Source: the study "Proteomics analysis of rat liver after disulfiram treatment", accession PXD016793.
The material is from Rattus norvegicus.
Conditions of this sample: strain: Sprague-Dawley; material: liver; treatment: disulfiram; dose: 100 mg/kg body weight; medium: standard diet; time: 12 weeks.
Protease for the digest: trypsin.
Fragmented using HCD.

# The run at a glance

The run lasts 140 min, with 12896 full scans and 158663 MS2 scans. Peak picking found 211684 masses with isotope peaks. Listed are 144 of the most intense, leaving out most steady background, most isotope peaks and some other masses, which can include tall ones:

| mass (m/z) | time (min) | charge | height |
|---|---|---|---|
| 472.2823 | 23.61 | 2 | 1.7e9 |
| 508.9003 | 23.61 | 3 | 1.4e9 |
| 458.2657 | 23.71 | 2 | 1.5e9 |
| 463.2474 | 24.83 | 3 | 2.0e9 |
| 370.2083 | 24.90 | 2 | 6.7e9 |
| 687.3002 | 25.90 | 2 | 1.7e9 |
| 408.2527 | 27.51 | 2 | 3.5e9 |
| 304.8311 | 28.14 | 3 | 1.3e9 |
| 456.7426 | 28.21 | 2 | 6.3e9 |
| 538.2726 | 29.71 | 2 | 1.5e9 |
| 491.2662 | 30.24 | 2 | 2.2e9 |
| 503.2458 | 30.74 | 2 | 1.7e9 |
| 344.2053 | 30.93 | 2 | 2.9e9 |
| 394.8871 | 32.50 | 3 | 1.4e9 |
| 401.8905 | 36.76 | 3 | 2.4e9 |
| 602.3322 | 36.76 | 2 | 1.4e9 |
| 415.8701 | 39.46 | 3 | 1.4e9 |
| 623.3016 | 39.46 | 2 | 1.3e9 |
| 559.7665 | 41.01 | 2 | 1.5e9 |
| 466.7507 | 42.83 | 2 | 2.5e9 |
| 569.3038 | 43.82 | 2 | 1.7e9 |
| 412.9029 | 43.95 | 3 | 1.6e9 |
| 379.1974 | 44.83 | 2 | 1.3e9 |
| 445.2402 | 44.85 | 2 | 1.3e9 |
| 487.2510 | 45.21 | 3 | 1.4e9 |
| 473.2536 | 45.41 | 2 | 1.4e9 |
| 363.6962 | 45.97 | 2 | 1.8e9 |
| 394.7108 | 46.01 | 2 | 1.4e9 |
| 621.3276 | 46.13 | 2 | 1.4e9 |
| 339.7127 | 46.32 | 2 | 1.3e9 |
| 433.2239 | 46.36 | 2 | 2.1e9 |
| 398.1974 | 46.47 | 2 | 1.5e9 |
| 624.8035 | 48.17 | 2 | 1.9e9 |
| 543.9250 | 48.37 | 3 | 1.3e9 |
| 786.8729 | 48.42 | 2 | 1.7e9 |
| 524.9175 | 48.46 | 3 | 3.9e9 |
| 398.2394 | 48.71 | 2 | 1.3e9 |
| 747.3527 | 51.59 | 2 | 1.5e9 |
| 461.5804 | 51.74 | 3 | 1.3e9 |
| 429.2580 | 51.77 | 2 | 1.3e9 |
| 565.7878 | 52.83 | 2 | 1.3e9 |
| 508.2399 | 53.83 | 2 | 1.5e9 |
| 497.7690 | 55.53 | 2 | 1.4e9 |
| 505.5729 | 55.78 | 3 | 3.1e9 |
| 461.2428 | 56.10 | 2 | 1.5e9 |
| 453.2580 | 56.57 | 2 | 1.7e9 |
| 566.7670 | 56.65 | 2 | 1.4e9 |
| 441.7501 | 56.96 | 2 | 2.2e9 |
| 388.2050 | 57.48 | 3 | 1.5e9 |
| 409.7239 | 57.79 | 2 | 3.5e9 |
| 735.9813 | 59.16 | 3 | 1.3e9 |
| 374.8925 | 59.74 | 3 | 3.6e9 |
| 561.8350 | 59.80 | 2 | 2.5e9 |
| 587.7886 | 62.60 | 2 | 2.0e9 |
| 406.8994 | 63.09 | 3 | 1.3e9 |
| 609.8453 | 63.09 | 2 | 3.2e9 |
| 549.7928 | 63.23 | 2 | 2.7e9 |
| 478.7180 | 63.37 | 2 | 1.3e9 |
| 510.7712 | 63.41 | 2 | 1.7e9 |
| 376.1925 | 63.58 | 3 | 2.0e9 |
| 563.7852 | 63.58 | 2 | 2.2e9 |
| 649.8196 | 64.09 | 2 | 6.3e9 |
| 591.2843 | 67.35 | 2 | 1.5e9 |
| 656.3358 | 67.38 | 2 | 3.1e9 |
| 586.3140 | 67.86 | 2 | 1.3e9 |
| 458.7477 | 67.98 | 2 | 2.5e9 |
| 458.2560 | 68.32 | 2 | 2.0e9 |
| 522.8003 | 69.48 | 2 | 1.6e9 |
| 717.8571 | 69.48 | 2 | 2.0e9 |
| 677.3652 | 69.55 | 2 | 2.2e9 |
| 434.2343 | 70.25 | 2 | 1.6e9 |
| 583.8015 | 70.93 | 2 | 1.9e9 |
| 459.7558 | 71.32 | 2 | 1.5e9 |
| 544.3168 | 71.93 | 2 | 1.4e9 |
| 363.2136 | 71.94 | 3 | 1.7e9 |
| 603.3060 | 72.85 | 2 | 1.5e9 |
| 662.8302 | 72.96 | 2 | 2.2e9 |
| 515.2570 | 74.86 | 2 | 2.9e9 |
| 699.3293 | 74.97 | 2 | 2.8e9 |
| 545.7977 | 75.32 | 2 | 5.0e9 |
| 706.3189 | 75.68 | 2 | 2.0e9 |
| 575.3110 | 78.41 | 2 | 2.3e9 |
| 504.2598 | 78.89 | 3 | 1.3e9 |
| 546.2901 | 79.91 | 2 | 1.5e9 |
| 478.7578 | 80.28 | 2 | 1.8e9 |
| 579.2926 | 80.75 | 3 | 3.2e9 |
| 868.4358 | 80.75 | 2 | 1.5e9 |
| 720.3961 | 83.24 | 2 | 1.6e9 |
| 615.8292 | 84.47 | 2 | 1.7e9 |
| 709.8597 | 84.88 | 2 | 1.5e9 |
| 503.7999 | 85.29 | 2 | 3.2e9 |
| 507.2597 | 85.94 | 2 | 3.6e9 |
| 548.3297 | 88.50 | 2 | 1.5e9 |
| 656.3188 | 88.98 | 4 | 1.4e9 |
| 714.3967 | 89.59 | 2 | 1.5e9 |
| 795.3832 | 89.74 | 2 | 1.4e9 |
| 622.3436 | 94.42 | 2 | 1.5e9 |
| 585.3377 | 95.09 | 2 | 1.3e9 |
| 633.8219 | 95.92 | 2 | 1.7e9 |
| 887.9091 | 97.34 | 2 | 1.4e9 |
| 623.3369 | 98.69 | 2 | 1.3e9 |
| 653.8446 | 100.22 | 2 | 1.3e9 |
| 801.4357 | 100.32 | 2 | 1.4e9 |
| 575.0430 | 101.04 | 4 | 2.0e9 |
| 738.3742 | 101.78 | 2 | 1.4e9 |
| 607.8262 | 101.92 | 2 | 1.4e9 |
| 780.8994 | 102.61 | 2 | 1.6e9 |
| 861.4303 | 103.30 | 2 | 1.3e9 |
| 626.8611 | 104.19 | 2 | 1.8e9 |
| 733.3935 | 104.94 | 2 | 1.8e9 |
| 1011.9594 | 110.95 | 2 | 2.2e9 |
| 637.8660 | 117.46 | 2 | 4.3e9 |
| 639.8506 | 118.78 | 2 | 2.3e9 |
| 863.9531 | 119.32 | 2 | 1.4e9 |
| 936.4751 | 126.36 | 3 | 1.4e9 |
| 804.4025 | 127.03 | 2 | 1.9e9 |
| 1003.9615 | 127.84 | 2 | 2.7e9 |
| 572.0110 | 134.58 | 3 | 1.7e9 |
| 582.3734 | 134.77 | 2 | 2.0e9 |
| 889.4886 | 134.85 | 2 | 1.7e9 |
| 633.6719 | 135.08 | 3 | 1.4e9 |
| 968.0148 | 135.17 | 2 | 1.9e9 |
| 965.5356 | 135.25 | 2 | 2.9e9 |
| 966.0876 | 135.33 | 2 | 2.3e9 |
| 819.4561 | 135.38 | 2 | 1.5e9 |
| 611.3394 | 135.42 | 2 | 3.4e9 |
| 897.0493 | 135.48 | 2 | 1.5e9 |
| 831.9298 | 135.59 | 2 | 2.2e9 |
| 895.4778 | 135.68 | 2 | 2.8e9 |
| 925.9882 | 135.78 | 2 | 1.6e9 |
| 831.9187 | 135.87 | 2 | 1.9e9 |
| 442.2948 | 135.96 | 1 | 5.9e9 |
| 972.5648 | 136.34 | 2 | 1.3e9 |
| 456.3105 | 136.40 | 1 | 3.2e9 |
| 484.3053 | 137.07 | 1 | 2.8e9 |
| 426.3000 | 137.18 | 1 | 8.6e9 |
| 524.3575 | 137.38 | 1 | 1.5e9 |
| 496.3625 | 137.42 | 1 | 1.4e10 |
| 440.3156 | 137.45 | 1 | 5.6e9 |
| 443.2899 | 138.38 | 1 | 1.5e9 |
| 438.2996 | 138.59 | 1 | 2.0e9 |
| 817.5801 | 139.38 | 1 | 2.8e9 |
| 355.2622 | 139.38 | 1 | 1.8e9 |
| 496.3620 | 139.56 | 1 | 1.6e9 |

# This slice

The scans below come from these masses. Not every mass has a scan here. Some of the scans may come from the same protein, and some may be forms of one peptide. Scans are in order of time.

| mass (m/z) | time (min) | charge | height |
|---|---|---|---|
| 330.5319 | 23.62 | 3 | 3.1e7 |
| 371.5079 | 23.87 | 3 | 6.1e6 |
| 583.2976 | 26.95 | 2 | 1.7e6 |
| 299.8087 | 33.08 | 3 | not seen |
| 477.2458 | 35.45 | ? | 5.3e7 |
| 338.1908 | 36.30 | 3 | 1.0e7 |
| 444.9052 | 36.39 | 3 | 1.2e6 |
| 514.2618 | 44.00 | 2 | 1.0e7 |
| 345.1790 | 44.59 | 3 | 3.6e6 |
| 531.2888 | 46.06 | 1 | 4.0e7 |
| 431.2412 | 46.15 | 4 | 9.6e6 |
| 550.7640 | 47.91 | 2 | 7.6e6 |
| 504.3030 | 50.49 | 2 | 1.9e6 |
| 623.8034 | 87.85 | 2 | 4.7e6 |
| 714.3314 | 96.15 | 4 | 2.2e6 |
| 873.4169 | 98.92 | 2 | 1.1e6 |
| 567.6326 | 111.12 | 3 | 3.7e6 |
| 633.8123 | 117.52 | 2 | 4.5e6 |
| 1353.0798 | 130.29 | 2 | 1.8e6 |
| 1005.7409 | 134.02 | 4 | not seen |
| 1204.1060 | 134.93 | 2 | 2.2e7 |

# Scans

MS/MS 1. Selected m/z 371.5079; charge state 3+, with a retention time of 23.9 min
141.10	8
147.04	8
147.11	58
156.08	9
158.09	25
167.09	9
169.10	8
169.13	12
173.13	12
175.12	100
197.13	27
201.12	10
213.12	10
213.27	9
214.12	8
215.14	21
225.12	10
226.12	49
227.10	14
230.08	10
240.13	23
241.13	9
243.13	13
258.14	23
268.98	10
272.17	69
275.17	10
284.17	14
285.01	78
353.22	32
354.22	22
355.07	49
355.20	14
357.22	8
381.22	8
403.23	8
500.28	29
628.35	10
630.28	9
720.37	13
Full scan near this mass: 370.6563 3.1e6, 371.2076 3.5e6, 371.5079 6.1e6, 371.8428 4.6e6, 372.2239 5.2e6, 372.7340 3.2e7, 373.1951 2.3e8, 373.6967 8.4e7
Peak annotations:
y1 +K: 147.11
y2 +H: 284.17
y3 +P: 381.22
y6 +PQN: 720.37
Call: YGGDPQNPHK
Reliability: 0.55
Protein: Large ribosomal subunit protein uL30m (Mrpl30, P0C2C1), if the peptide is right

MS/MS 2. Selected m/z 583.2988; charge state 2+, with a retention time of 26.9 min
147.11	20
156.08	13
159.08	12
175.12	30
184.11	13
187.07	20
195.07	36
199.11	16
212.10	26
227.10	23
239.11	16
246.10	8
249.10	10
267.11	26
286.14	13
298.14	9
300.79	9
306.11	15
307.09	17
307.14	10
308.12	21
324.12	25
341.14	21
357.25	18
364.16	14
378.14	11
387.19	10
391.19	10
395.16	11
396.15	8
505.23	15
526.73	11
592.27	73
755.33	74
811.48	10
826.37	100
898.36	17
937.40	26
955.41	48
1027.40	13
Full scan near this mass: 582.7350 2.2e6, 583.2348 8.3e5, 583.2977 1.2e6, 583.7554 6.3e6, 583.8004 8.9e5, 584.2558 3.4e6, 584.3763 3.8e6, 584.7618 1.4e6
Peak annotations:
y1 +R: 175.12
y7: 811.48
Call: HGC[+57.0215]HTVIVSR
Reliability: 0.50
Protein: Peroxisomal 2,4-dienoyl-CoA reductase [(3E)-enoyl-CoA-producing] (Decr2, Q9Z2M4), if the peptide is right
Looks chimeric with: NPEAYSNSER, charge 2, m/z 583.76; its peaks: b2 212.10, b3 341.14, y3 391.19, y4 505.23, y5 592.27, y6 755.33, y7 826.37, y8 955.41

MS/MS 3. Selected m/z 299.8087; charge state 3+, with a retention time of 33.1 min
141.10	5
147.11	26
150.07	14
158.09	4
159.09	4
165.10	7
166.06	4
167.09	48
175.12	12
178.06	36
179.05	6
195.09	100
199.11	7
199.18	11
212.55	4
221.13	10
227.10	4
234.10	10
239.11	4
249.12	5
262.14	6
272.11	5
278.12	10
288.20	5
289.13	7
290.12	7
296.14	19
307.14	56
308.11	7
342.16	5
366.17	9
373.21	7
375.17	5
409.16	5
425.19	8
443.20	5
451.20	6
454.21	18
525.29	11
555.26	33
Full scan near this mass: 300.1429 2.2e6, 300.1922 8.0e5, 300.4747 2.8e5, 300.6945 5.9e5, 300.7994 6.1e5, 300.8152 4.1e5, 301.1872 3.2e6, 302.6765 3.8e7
Peak annotations:
y1 +K: 147.11
y2 +C[+57.0215]: 307.14
y3 +F: 454.21
y4 +T: 555.26
y6++ +GH: 375.17
b3 +FGH: 342.16
b4 +T: 443.20
y2-H2O: 289.13
y2-NH3: 290.12
y6-H2O++: 366.17
b4-H2O: 425.19
internal-GHT-H2O: 278.12
internal-GHT: 296.14
internal-TFC[+57.0215]: 409.16
Call: FGHTFC[+57.0215]K selected as M+1
Reliability: 0.99
Protein: RCG49429 (rCG_49429, A6J305)

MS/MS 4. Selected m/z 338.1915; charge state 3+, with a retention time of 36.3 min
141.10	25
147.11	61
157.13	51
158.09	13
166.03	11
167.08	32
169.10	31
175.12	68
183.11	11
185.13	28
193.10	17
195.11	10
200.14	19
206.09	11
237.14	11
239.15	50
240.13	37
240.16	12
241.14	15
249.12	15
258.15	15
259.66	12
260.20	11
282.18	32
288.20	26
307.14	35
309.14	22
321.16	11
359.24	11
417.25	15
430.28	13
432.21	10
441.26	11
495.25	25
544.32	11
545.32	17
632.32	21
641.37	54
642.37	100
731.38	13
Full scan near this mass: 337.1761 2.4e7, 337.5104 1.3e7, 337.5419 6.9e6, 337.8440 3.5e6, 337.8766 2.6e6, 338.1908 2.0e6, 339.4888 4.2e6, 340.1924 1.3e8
Peak annotations:
y1 +K: 147.11
y4 +GYQ: 495.25
y5 +H: 632.32
y6 +V: 731.38
b2 +PA: 169.10
b3 +L: 282.18
b5++ +VH: 259.66
y2-NH3: 258.15
a2: 141.10
Call: PALVHGYQK
Reliability: 0.98
Protein: ATP-dependent (S)-NAD(P)H-hydrate dehydratase (Naxd, D4AAT7)

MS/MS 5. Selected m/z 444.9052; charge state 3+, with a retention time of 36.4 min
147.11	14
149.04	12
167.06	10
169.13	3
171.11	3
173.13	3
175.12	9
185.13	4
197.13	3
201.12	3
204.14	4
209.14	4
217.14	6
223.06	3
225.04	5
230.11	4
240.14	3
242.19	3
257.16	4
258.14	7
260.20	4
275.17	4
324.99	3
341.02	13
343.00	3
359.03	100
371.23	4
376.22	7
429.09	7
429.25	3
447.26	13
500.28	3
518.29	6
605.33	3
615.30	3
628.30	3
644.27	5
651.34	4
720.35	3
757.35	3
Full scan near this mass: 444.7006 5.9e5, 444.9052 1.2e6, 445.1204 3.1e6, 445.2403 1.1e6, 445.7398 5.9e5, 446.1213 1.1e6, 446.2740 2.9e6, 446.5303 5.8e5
Peak annotations:
y1 +K: 147.11
y2 +Q: 275.17
y3 +T: 376.22
y4 +A: 447.26
y5 +A: 518.29
y6 +S: 605.33
y7 +D: 720.35
b2 +LK: 242.19
b3 +E: 371.23
y2-H2O: 257.16
y2-NH3: 258.14
y4-H2O: 429.25
y5-H2O: 500.28
internal-SAA: 230.11
Call: LKELEDSAATQK
Reliability: 0.99
Protein: Monoacylglycerol lipase ABHD6 (Abhd6, Q5XI64)

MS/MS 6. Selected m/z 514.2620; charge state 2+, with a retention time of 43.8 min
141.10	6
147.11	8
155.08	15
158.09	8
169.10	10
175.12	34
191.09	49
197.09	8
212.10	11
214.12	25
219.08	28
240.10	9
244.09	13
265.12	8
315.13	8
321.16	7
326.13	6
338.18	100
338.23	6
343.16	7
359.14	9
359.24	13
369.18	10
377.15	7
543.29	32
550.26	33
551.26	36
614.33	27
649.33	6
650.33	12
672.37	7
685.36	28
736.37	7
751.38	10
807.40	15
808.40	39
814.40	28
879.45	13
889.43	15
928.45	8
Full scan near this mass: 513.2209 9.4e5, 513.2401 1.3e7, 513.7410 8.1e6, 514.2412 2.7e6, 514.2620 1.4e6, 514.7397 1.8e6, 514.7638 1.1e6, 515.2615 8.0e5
Peak annotations:
y1 +R: 175.12
y7: 685.36
y8 +E: 814.40
b2 +NV: 214.12
b3 +E: 343.16
y1-NH3: 158.09
b2-NH3: 197.09
b3-NH3: 326.13
Call: NVEGPEGLGR
Reliability: 0.90
Protein: Rap guanine nucleotide exchange factor like 1 (Rapgefl1, A0A8J8XFA0)
Looks chimeric with: M[+15.9949]AGTVPDYR, charge 2, m/z 513.24; its peaks: b2 219.08, y2 338.18, b4 377.15, y4 550.26, y5 649.33, y7 807.40

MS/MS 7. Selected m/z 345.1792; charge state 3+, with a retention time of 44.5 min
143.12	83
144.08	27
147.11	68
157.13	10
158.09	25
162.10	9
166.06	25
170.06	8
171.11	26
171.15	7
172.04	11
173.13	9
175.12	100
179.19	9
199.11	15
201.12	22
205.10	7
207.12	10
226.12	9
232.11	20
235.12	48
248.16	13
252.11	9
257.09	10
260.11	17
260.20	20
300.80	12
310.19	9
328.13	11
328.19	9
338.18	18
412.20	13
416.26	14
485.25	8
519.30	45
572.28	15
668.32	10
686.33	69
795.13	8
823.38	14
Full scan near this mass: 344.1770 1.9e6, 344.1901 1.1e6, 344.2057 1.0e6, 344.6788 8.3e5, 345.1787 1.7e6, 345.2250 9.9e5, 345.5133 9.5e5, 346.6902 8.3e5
Peak annotations:
y1 +R: 175.12
y2 +Y: 338.18
y3 +F: 485.25
y4 +S: 572.28
y5 +N: 686.33
y6 +H: 823.38
y6++: 412.20
y1-NH3: 158.09
y5-H2O: 668.32
Call: IPHNSFYR
Reliability: 0.99
Protein: Monoacylglycerol lipase ABHD6 (Abhd6, Q5XI64)

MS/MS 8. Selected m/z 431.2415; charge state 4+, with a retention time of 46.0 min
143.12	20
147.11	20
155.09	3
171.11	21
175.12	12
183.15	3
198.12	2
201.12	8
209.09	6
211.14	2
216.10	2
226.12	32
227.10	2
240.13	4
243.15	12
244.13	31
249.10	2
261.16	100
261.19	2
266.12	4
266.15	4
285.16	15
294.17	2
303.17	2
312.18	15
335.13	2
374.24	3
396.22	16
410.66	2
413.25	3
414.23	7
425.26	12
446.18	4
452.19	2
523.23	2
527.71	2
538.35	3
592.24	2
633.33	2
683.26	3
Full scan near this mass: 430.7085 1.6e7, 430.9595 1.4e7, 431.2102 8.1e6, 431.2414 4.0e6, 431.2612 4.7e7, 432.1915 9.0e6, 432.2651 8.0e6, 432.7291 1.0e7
Peak annotations:
y1 +K: 147.11
y2 +N: 261.16
y3 +L: 374.24
y7++: 396.22
b2 +SQ: 216.10
b4++ +LR: 243.15
y2-NH3: 244.13
Call: SQLRFWLQFAALNK
Reliability: 0.30
Protein: Protein strawberry notch homolog 2 (Sbno2, A6K8R9), if the peptide is right

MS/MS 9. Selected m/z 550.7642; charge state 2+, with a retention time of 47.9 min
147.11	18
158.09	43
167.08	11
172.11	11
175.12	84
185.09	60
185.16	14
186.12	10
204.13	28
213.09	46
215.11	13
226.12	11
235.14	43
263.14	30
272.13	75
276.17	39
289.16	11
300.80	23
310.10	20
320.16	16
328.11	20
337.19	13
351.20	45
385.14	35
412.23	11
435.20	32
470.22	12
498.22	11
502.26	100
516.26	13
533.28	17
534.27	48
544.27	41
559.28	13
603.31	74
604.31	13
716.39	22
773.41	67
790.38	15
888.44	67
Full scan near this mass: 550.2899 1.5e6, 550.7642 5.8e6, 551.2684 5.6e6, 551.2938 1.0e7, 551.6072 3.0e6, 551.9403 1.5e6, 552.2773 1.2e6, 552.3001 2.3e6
Peak annotations:
y1 +R: 175.12
y2 +T: 276.17
y4 +PE: 502.26
y5 +T: 603.31
y6 +L: 716.39
y7 +G: 773.41
y8 +N[+0.9840]: 888.44
b2 +DP: 213.09
b3 +N[+0.9840]: 328.11
b4 +G: 385.14
b5 +L: 498.22
y1-NH3: 158.09
b3-H2O: 310.10
a2: 185.09
a5: 470.22
Call: DPN[+0.9840]GLTPETR
Reliability: 0.99
Protein: Retinol-binding protein 4 (Rbp4, P04916)

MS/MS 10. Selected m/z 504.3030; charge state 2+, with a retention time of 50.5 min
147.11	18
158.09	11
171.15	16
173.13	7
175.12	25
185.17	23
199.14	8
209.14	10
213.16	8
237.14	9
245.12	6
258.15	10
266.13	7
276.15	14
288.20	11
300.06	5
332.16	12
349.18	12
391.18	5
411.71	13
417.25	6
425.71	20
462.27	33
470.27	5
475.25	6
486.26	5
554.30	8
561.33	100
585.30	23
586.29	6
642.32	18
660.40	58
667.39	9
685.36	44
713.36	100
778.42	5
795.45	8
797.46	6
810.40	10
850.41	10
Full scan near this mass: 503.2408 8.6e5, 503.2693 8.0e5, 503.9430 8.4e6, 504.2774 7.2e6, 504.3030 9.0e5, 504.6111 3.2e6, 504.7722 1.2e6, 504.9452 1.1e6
Peak annotations:
y1 +K: 147.11
y5: 417.25
y6 +H: 554.30
y7 +L: 667.39
y8 +Q: 795.45
b2 +VL: 213.16
y8-NH3: 778.42
a2: 185.17
Call: VLQLHAGAAK
Reliability: 0.90
Protein: Peroxisomal 2,4-dienoyl-CoA reductase [(3E)-enoyl-CoA-producing] (Decr2, Q9Z2M4)

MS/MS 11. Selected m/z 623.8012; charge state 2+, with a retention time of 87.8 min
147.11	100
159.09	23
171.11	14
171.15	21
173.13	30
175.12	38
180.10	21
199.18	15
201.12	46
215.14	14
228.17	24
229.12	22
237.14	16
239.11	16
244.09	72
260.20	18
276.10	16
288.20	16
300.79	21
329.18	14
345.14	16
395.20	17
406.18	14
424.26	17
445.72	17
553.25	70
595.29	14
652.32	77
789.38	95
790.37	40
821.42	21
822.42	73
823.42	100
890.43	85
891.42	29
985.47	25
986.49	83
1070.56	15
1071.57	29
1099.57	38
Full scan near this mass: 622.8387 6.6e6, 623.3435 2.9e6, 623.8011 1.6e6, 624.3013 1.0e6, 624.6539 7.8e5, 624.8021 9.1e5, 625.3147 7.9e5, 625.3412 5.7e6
Peak annotations:
y1 +R: 175.12
y3 +C[+57.0215]A: 406.18
y4 +F: 553.25
y5 +V: 652.32
y6 +H: 789.38
y6++: 395.20
y7 +T: 890.43
y7++: 445.72
b3 +GAD: 244.09
b6 +LTH: 595.29
y8-NH3: 986.49
internal-DL-CO: 201.12
internal-LT: 215.14
internal-DL: 229.12
internal-HV: 237.14
internal-TH: 239.11
Call: GADLTHVFC[+57.0215]AR
Reliability: 0.99
Protein: ATP-dependent (S)-NAD(P)H-hydrate dehydratase (Naxd, D4AAT7)

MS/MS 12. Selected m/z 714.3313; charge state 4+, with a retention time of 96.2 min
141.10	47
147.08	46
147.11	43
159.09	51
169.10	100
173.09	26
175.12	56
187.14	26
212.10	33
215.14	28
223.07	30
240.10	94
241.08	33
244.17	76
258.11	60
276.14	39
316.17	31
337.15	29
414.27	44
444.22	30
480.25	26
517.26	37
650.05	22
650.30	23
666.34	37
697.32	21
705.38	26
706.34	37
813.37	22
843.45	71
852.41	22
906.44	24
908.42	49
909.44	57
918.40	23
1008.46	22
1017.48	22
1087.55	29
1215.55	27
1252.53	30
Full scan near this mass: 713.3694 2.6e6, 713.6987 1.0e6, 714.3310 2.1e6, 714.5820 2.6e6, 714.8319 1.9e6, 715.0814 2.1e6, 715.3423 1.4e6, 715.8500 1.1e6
Peak annotations:
y1 +R: 175.12
y4 +GTF: 480.25
y5 +W: 666.34
y6 +M[+15.9949]: 813.37
y23++++: 650.05
b2 +EQ: 258.11
b2-H2O: 240.10
b2-NH3: 241.08
b3-H2O: 337.15
internal-PAF: 316.17
internal-QPAF: 444.22
immonium W: 159.09
y23++++ isotope: 650.30
Call: EQPAFQYSSHVSLQASSGHM[+15.9949]WGTFR
Reliability: 0.90
Protein: DNA polymerase delta interacting protein 2 (Poldip2, A0A8I6A984)

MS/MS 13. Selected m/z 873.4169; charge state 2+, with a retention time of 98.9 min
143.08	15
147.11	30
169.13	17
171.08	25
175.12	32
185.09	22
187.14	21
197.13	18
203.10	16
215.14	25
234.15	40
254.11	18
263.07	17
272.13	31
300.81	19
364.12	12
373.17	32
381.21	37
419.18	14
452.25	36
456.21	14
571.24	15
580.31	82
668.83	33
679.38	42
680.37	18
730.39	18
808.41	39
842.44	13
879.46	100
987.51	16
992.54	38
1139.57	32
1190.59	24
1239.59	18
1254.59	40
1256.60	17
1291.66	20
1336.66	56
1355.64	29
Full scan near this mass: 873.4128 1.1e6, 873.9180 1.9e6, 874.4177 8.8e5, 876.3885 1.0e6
Peak annotations:
y1 +K: 147.11
y2 +S: 234.15
y3 +F: 381.21
y4 +A: 452.25
y6 +GA: 580.31
y7 +V: 679.38
y8 +E: 808.41
y9 +A: 879.46
y10 +I: 992.54
y11 +M[+15.9949]: 1139.57
y12 +D: 1254.59
y13 +T: 1355.64
y13-CH4SO: 1291.66
b2-H2O: 171.08
b3-H2O: 272.13
b4-H2O: 373.17
internal-AA: 143.08
internal-DM[+15.9949]: 263.07
internal-TDM[+15.9949]: 364.12
internal-TTTD: 419.18
Call: STTTTDM[+15.9949]IAEVGAAFSK
Reliability: 0.99
Protein: ATP-dependent (S)-NAD(P)H-hydrate dehydratase (Naxd, D4AAT7)

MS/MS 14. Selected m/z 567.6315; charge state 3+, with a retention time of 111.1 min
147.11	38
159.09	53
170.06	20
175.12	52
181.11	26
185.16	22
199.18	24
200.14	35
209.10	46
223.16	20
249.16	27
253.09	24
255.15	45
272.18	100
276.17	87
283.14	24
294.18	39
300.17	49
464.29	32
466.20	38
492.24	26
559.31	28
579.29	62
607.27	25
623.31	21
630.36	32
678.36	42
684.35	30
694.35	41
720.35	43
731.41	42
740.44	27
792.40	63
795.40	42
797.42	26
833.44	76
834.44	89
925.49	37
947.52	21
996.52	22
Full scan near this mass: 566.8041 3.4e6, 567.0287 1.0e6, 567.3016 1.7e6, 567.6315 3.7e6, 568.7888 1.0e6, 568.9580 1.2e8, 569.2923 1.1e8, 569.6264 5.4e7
Peak annotations:
y1 +R: 175.12
y5: 623.31
y6 +A: 694.35
y7 +T: 795.40
b2 +DH: 253.09
b5 +GGV: 466.20
b6 +I: 579.29
b7 +V: 678.36
b8 +N: 792.40
y6-CH4SO: 630.36
y7-CH4SO: 731.41
Call: DHGGVIVNITATLSM[+15.9949]R selected as M+1
Reliability: 0.99
Protein: Peroxisomal 2,4-dienoyl-CoA reductase [(3E)-enoyl-CoA-producing] (Decr2, Q9Z2M4)

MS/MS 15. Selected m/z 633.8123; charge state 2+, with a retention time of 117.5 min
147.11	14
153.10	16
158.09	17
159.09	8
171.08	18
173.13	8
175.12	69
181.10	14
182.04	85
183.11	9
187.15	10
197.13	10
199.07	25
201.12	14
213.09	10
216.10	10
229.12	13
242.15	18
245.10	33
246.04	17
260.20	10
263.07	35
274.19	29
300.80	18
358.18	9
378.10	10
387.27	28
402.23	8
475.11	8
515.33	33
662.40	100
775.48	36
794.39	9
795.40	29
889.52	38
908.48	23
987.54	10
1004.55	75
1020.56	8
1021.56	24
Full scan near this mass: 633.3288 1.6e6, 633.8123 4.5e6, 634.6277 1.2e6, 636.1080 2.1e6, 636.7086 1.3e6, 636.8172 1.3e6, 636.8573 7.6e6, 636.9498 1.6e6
Peak annotations:
y1 +R: 175.12
y2 +V: 274.19
y3 +L: 387.27
y4 +Q: 515.33
y5 +F: 662.40
y6 +L: 775.48
y7 +N: 889.52
y8 +D: 1004.55
b2 +DM[+15.9949]: 263.07
b3 +D: 378.10
y1-NH3: 158.09
b2-CH4SO: 199.07
b4-NH3: 475.11
internal-QL: 242.15
Call: DM[+15.9949]DNLFQLVR
Reliability: 0.99
Protein: ATP-dependent (S)-NAD(P)H-hydrate dehydratase (Naxd, D4AAT7)

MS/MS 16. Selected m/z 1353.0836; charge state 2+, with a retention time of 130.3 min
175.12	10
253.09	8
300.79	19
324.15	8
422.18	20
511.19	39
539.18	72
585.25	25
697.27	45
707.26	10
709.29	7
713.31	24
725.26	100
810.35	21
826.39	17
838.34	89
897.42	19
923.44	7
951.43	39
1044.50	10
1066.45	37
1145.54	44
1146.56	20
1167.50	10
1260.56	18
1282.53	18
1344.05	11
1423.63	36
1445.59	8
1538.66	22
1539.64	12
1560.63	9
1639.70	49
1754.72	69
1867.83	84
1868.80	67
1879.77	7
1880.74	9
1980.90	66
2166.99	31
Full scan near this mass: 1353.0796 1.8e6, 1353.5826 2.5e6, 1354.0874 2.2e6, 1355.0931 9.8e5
Peak annotations:
y1 +R: 175.12
y3 +SC[+57.0215]: 422.18
y4 +Y: 585.25
y5 +Q: 713.31
y6 +L: 826.39
y7 +A: 897.42
y8 +F: 1044.50
y9 +T: 1145.54
y10 +D: 1260.56
y11 +Y: 1423.63
y12 +D: 1538.66
y13 +T: 1639.70
y14 +D: 1754.72
y15 +I: 1867.83
y16 +I: 1980.90
y17 +W: 2166.99
b5: 539.18
b6 +W: 725.26
b7 +I: 838.34
b8 +I: 951.43
b9 +D: 1066.45
b10 +T: 1167.50
b11 +D: 1282.53
b12 +Y: 1445.59
b13 +D: 1560.63
b16 +TFA: 1879.77
b6-H2O: 707.26
a5: 511.19
a6: 697.27
a7: 810.35
a8: 923.44
precursor-H2O++: 1344.05
internal-DH: 253.09
internal-HW: 324.15
Call: GNDDHWIIDTDYDTFALQYSC[+57.0215]R
Reliability: 0.99
Protein: Retinol-binding protein 4 (Rbp4, P04916)

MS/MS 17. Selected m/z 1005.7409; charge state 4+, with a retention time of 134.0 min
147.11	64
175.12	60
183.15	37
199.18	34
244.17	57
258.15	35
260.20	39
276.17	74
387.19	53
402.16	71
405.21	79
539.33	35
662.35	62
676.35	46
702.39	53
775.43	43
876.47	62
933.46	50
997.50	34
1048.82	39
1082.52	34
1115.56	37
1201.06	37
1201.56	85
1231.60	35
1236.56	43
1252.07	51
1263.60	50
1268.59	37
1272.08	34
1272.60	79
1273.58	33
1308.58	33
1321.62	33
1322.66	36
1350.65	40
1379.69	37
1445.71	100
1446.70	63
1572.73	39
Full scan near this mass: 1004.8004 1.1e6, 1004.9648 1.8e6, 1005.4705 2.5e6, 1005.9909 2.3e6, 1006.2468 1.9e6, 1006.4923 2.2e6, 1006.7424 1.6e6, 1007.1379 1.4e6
Peak annotations:
y1 +K: 147.11
y2 +L: 260.20
y6: 676.35
y8 +WA: 933.46
y12: 1445.71
y20++: 1201.06
y21++ +A: 1236.56
y22++ +A: 1272.08
y23++ +V: 1321.62
y27++: 1572.73
y27+++: 1048.82
y28+++ +T: 1082.52
b2 +FK: 276.17
b3 +E: 405.21
b6 +TGV: 662.35
b7 +I: 775.43
b8 +T: 876.47
b11 +PEE: 1231.60
b29+++: 1115.56
y22-NH3++: 1263.60
internal-KE: 258.15
internal-ETGV: 387.19
y20++ isotope: 1201.56
Call: FKETGVITPEEFVAAGDHLVHHC[+57.0215]PTWQWATGEELK
Reliability: 0.90
Protein: Ubiquitin-like-conjugating enzyme ATG3 (Atg3, Q6AZ50)

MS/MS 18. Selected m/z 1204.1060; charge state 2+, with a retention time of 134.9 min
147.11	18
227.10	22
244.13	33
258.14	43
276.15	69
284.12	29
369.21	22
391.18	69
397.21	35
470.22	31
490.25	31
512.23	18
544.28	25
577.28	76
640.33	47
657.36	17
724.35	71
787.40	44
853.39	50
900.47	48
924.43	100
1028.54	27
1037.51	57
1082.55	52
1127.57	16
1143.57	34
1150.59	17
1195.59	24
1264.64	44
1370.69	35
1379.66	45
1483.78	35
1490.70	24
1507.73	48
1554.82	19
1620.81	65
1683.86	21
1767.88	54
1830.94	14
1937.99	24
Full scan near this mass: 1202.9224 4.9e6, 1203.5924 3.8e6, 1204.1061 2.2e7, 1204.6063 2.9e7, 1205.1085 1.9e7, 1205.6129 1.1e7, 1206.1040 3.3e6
Peak annotations:
y1 +K: 147.11
y2 +E: 276.15
y3 +D: 391.18
y4 +V: 490.25
y5 +S: 577.28
y6 +F: 724.35
y7 +E: 853.39
y8 +A: 924.43
y9 +I: 1037.51
y10 +I: 1150.59
y11 +N: 1264.64
y12 +D: 1379.66
y13 +Q: 1507.73
y14 +L: 1620.81
y15 +F: 1767.88
y17 +GL: 1937.99
y19++ +PE: 1082.55
b2 +KD: 244.13
b4 +PE: 470.22
b6 +GL: 640.33
b7 +F: 787.40
b9 +LQ: 1028.54
b10 +D: 1143.57
b12 +NI: 1370.69
b13 +I: 1483.78
b14 +A: 1554.82
b15 +E: 1683.86
b16 +F: 1830.94
y2-H2O: 258.14
y13-NH3: 1490.70
b2-NH3: 227.10
precursor-NH3++: 1195.59
internal-PEG: 284.12
internal-PEGL: 397.21
internal-PEGLF: 544.28
internal-PEGLFL: 657.36
Call: KDPEGLFLQDNIIAEFSVDEK
Reliability: 0.99
Protein: Retinol-binding protein 4 (Rbp4, P04916)

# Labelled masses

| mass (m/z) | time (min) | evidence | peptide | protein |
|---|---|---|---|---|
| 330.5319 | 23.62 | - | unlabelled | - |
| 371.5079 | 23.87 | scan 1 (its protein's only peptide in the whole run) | YGGDPQNPHK (uncertain) | Mrpl30, if the peptide is right (rests on one peptide) |
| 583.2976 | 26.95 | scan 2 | HGC[+57.0215]HTVIVSR (uncertain) | Decr2, if the peptide is right |
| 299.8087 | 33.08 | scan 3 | FGHTFC[+57.0215]K selected as M+1 | RCG49429 (A6J305) |
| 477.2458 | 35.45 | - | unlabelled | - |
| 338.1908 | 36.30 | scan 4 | PALVHGYQK | Naxd |
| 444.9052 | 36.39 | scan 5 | LKELEDSAATQK | Abhd6 |
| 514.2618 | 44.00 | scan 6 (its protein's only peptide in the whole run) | NVEGPEGLGR | Rapgefl1 (rests on one peptide) |
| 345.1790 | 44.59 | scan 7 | IPHNSFYR | Abhd6 |
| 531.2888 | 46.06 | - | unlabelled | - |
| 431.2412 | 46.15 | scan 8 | SQLRFWLQFAALNK (only a guess) | Sbno2, if the peptide is right |
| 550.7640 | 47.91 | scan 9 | DPN[+0.9840]GLTPETR | Rbp4 |
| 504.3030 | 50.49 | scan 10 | VLQLHAGAAK | Decr2 |
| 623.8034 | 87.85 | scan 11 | GADLTHVFC[+57.0215]AR | Naxd |
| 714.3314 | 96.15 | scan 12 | EQPAFQYSSHVSLQASSGHM[+15.9949]WGTFR | Poldip2 |
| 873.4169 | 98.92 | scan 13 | STTTTDM[+15.9949]IAEVGAAFSK | Naxd |
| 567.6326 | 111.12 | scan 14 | DHGGVIVNITATLSM[+15.9949]R selected as M+1 | Decr2 |
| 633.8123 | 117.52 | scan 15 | DM[+15.9949]DNLFQLVR | Naxd |
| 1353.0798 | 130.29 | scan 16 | GNDDHWIIDTDYDTFALQYSC[+57.0215]R | Rbp4 |
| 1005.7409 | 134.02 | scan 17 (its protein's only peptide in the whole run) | FKETGVITPEEFVAAGDHLVHHC[+57.0215]PTWQWATGEELK | Atg3 (rests on one peptide) |
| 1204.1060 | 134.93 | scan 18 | KDPEGLFLQDNIIAEFSVDEK | Rbp4 |

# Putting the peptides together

- Scans 4, 11, 13 and 15: 4 peptides of ATP-dependent (S)-NAD(P)H-hydrate dehydratase (Naxd, D4AAT7). These scans cover residues 45-54, 96-106, 188-196 and 323-339 of its 343 residues.
- Scans 5 and 7: 2 peptides of Monoacylglycerol lipase ABHD6 (Abhd6, Q5XI64). These scans cover residues 188-199 and 237-244 of its 337 residues.
- Scans 9, 16 and 18: 3 peptides of Retinol-binding protein 4 (Rbp4, P04916). These scans cover residues 48-68, 118-139 and 158-167 of its 201 residues.
- Scans 10 and 14: 2 peptides of Peroxisomal 2,4-dienoyl-CoA reductase [(3E)-enoyl-CoA-producing] (Decr2, Q9Z2M4). These scans cover residues 155-170 and 173-182 of its 292 residues. Scan 2 may belong here too.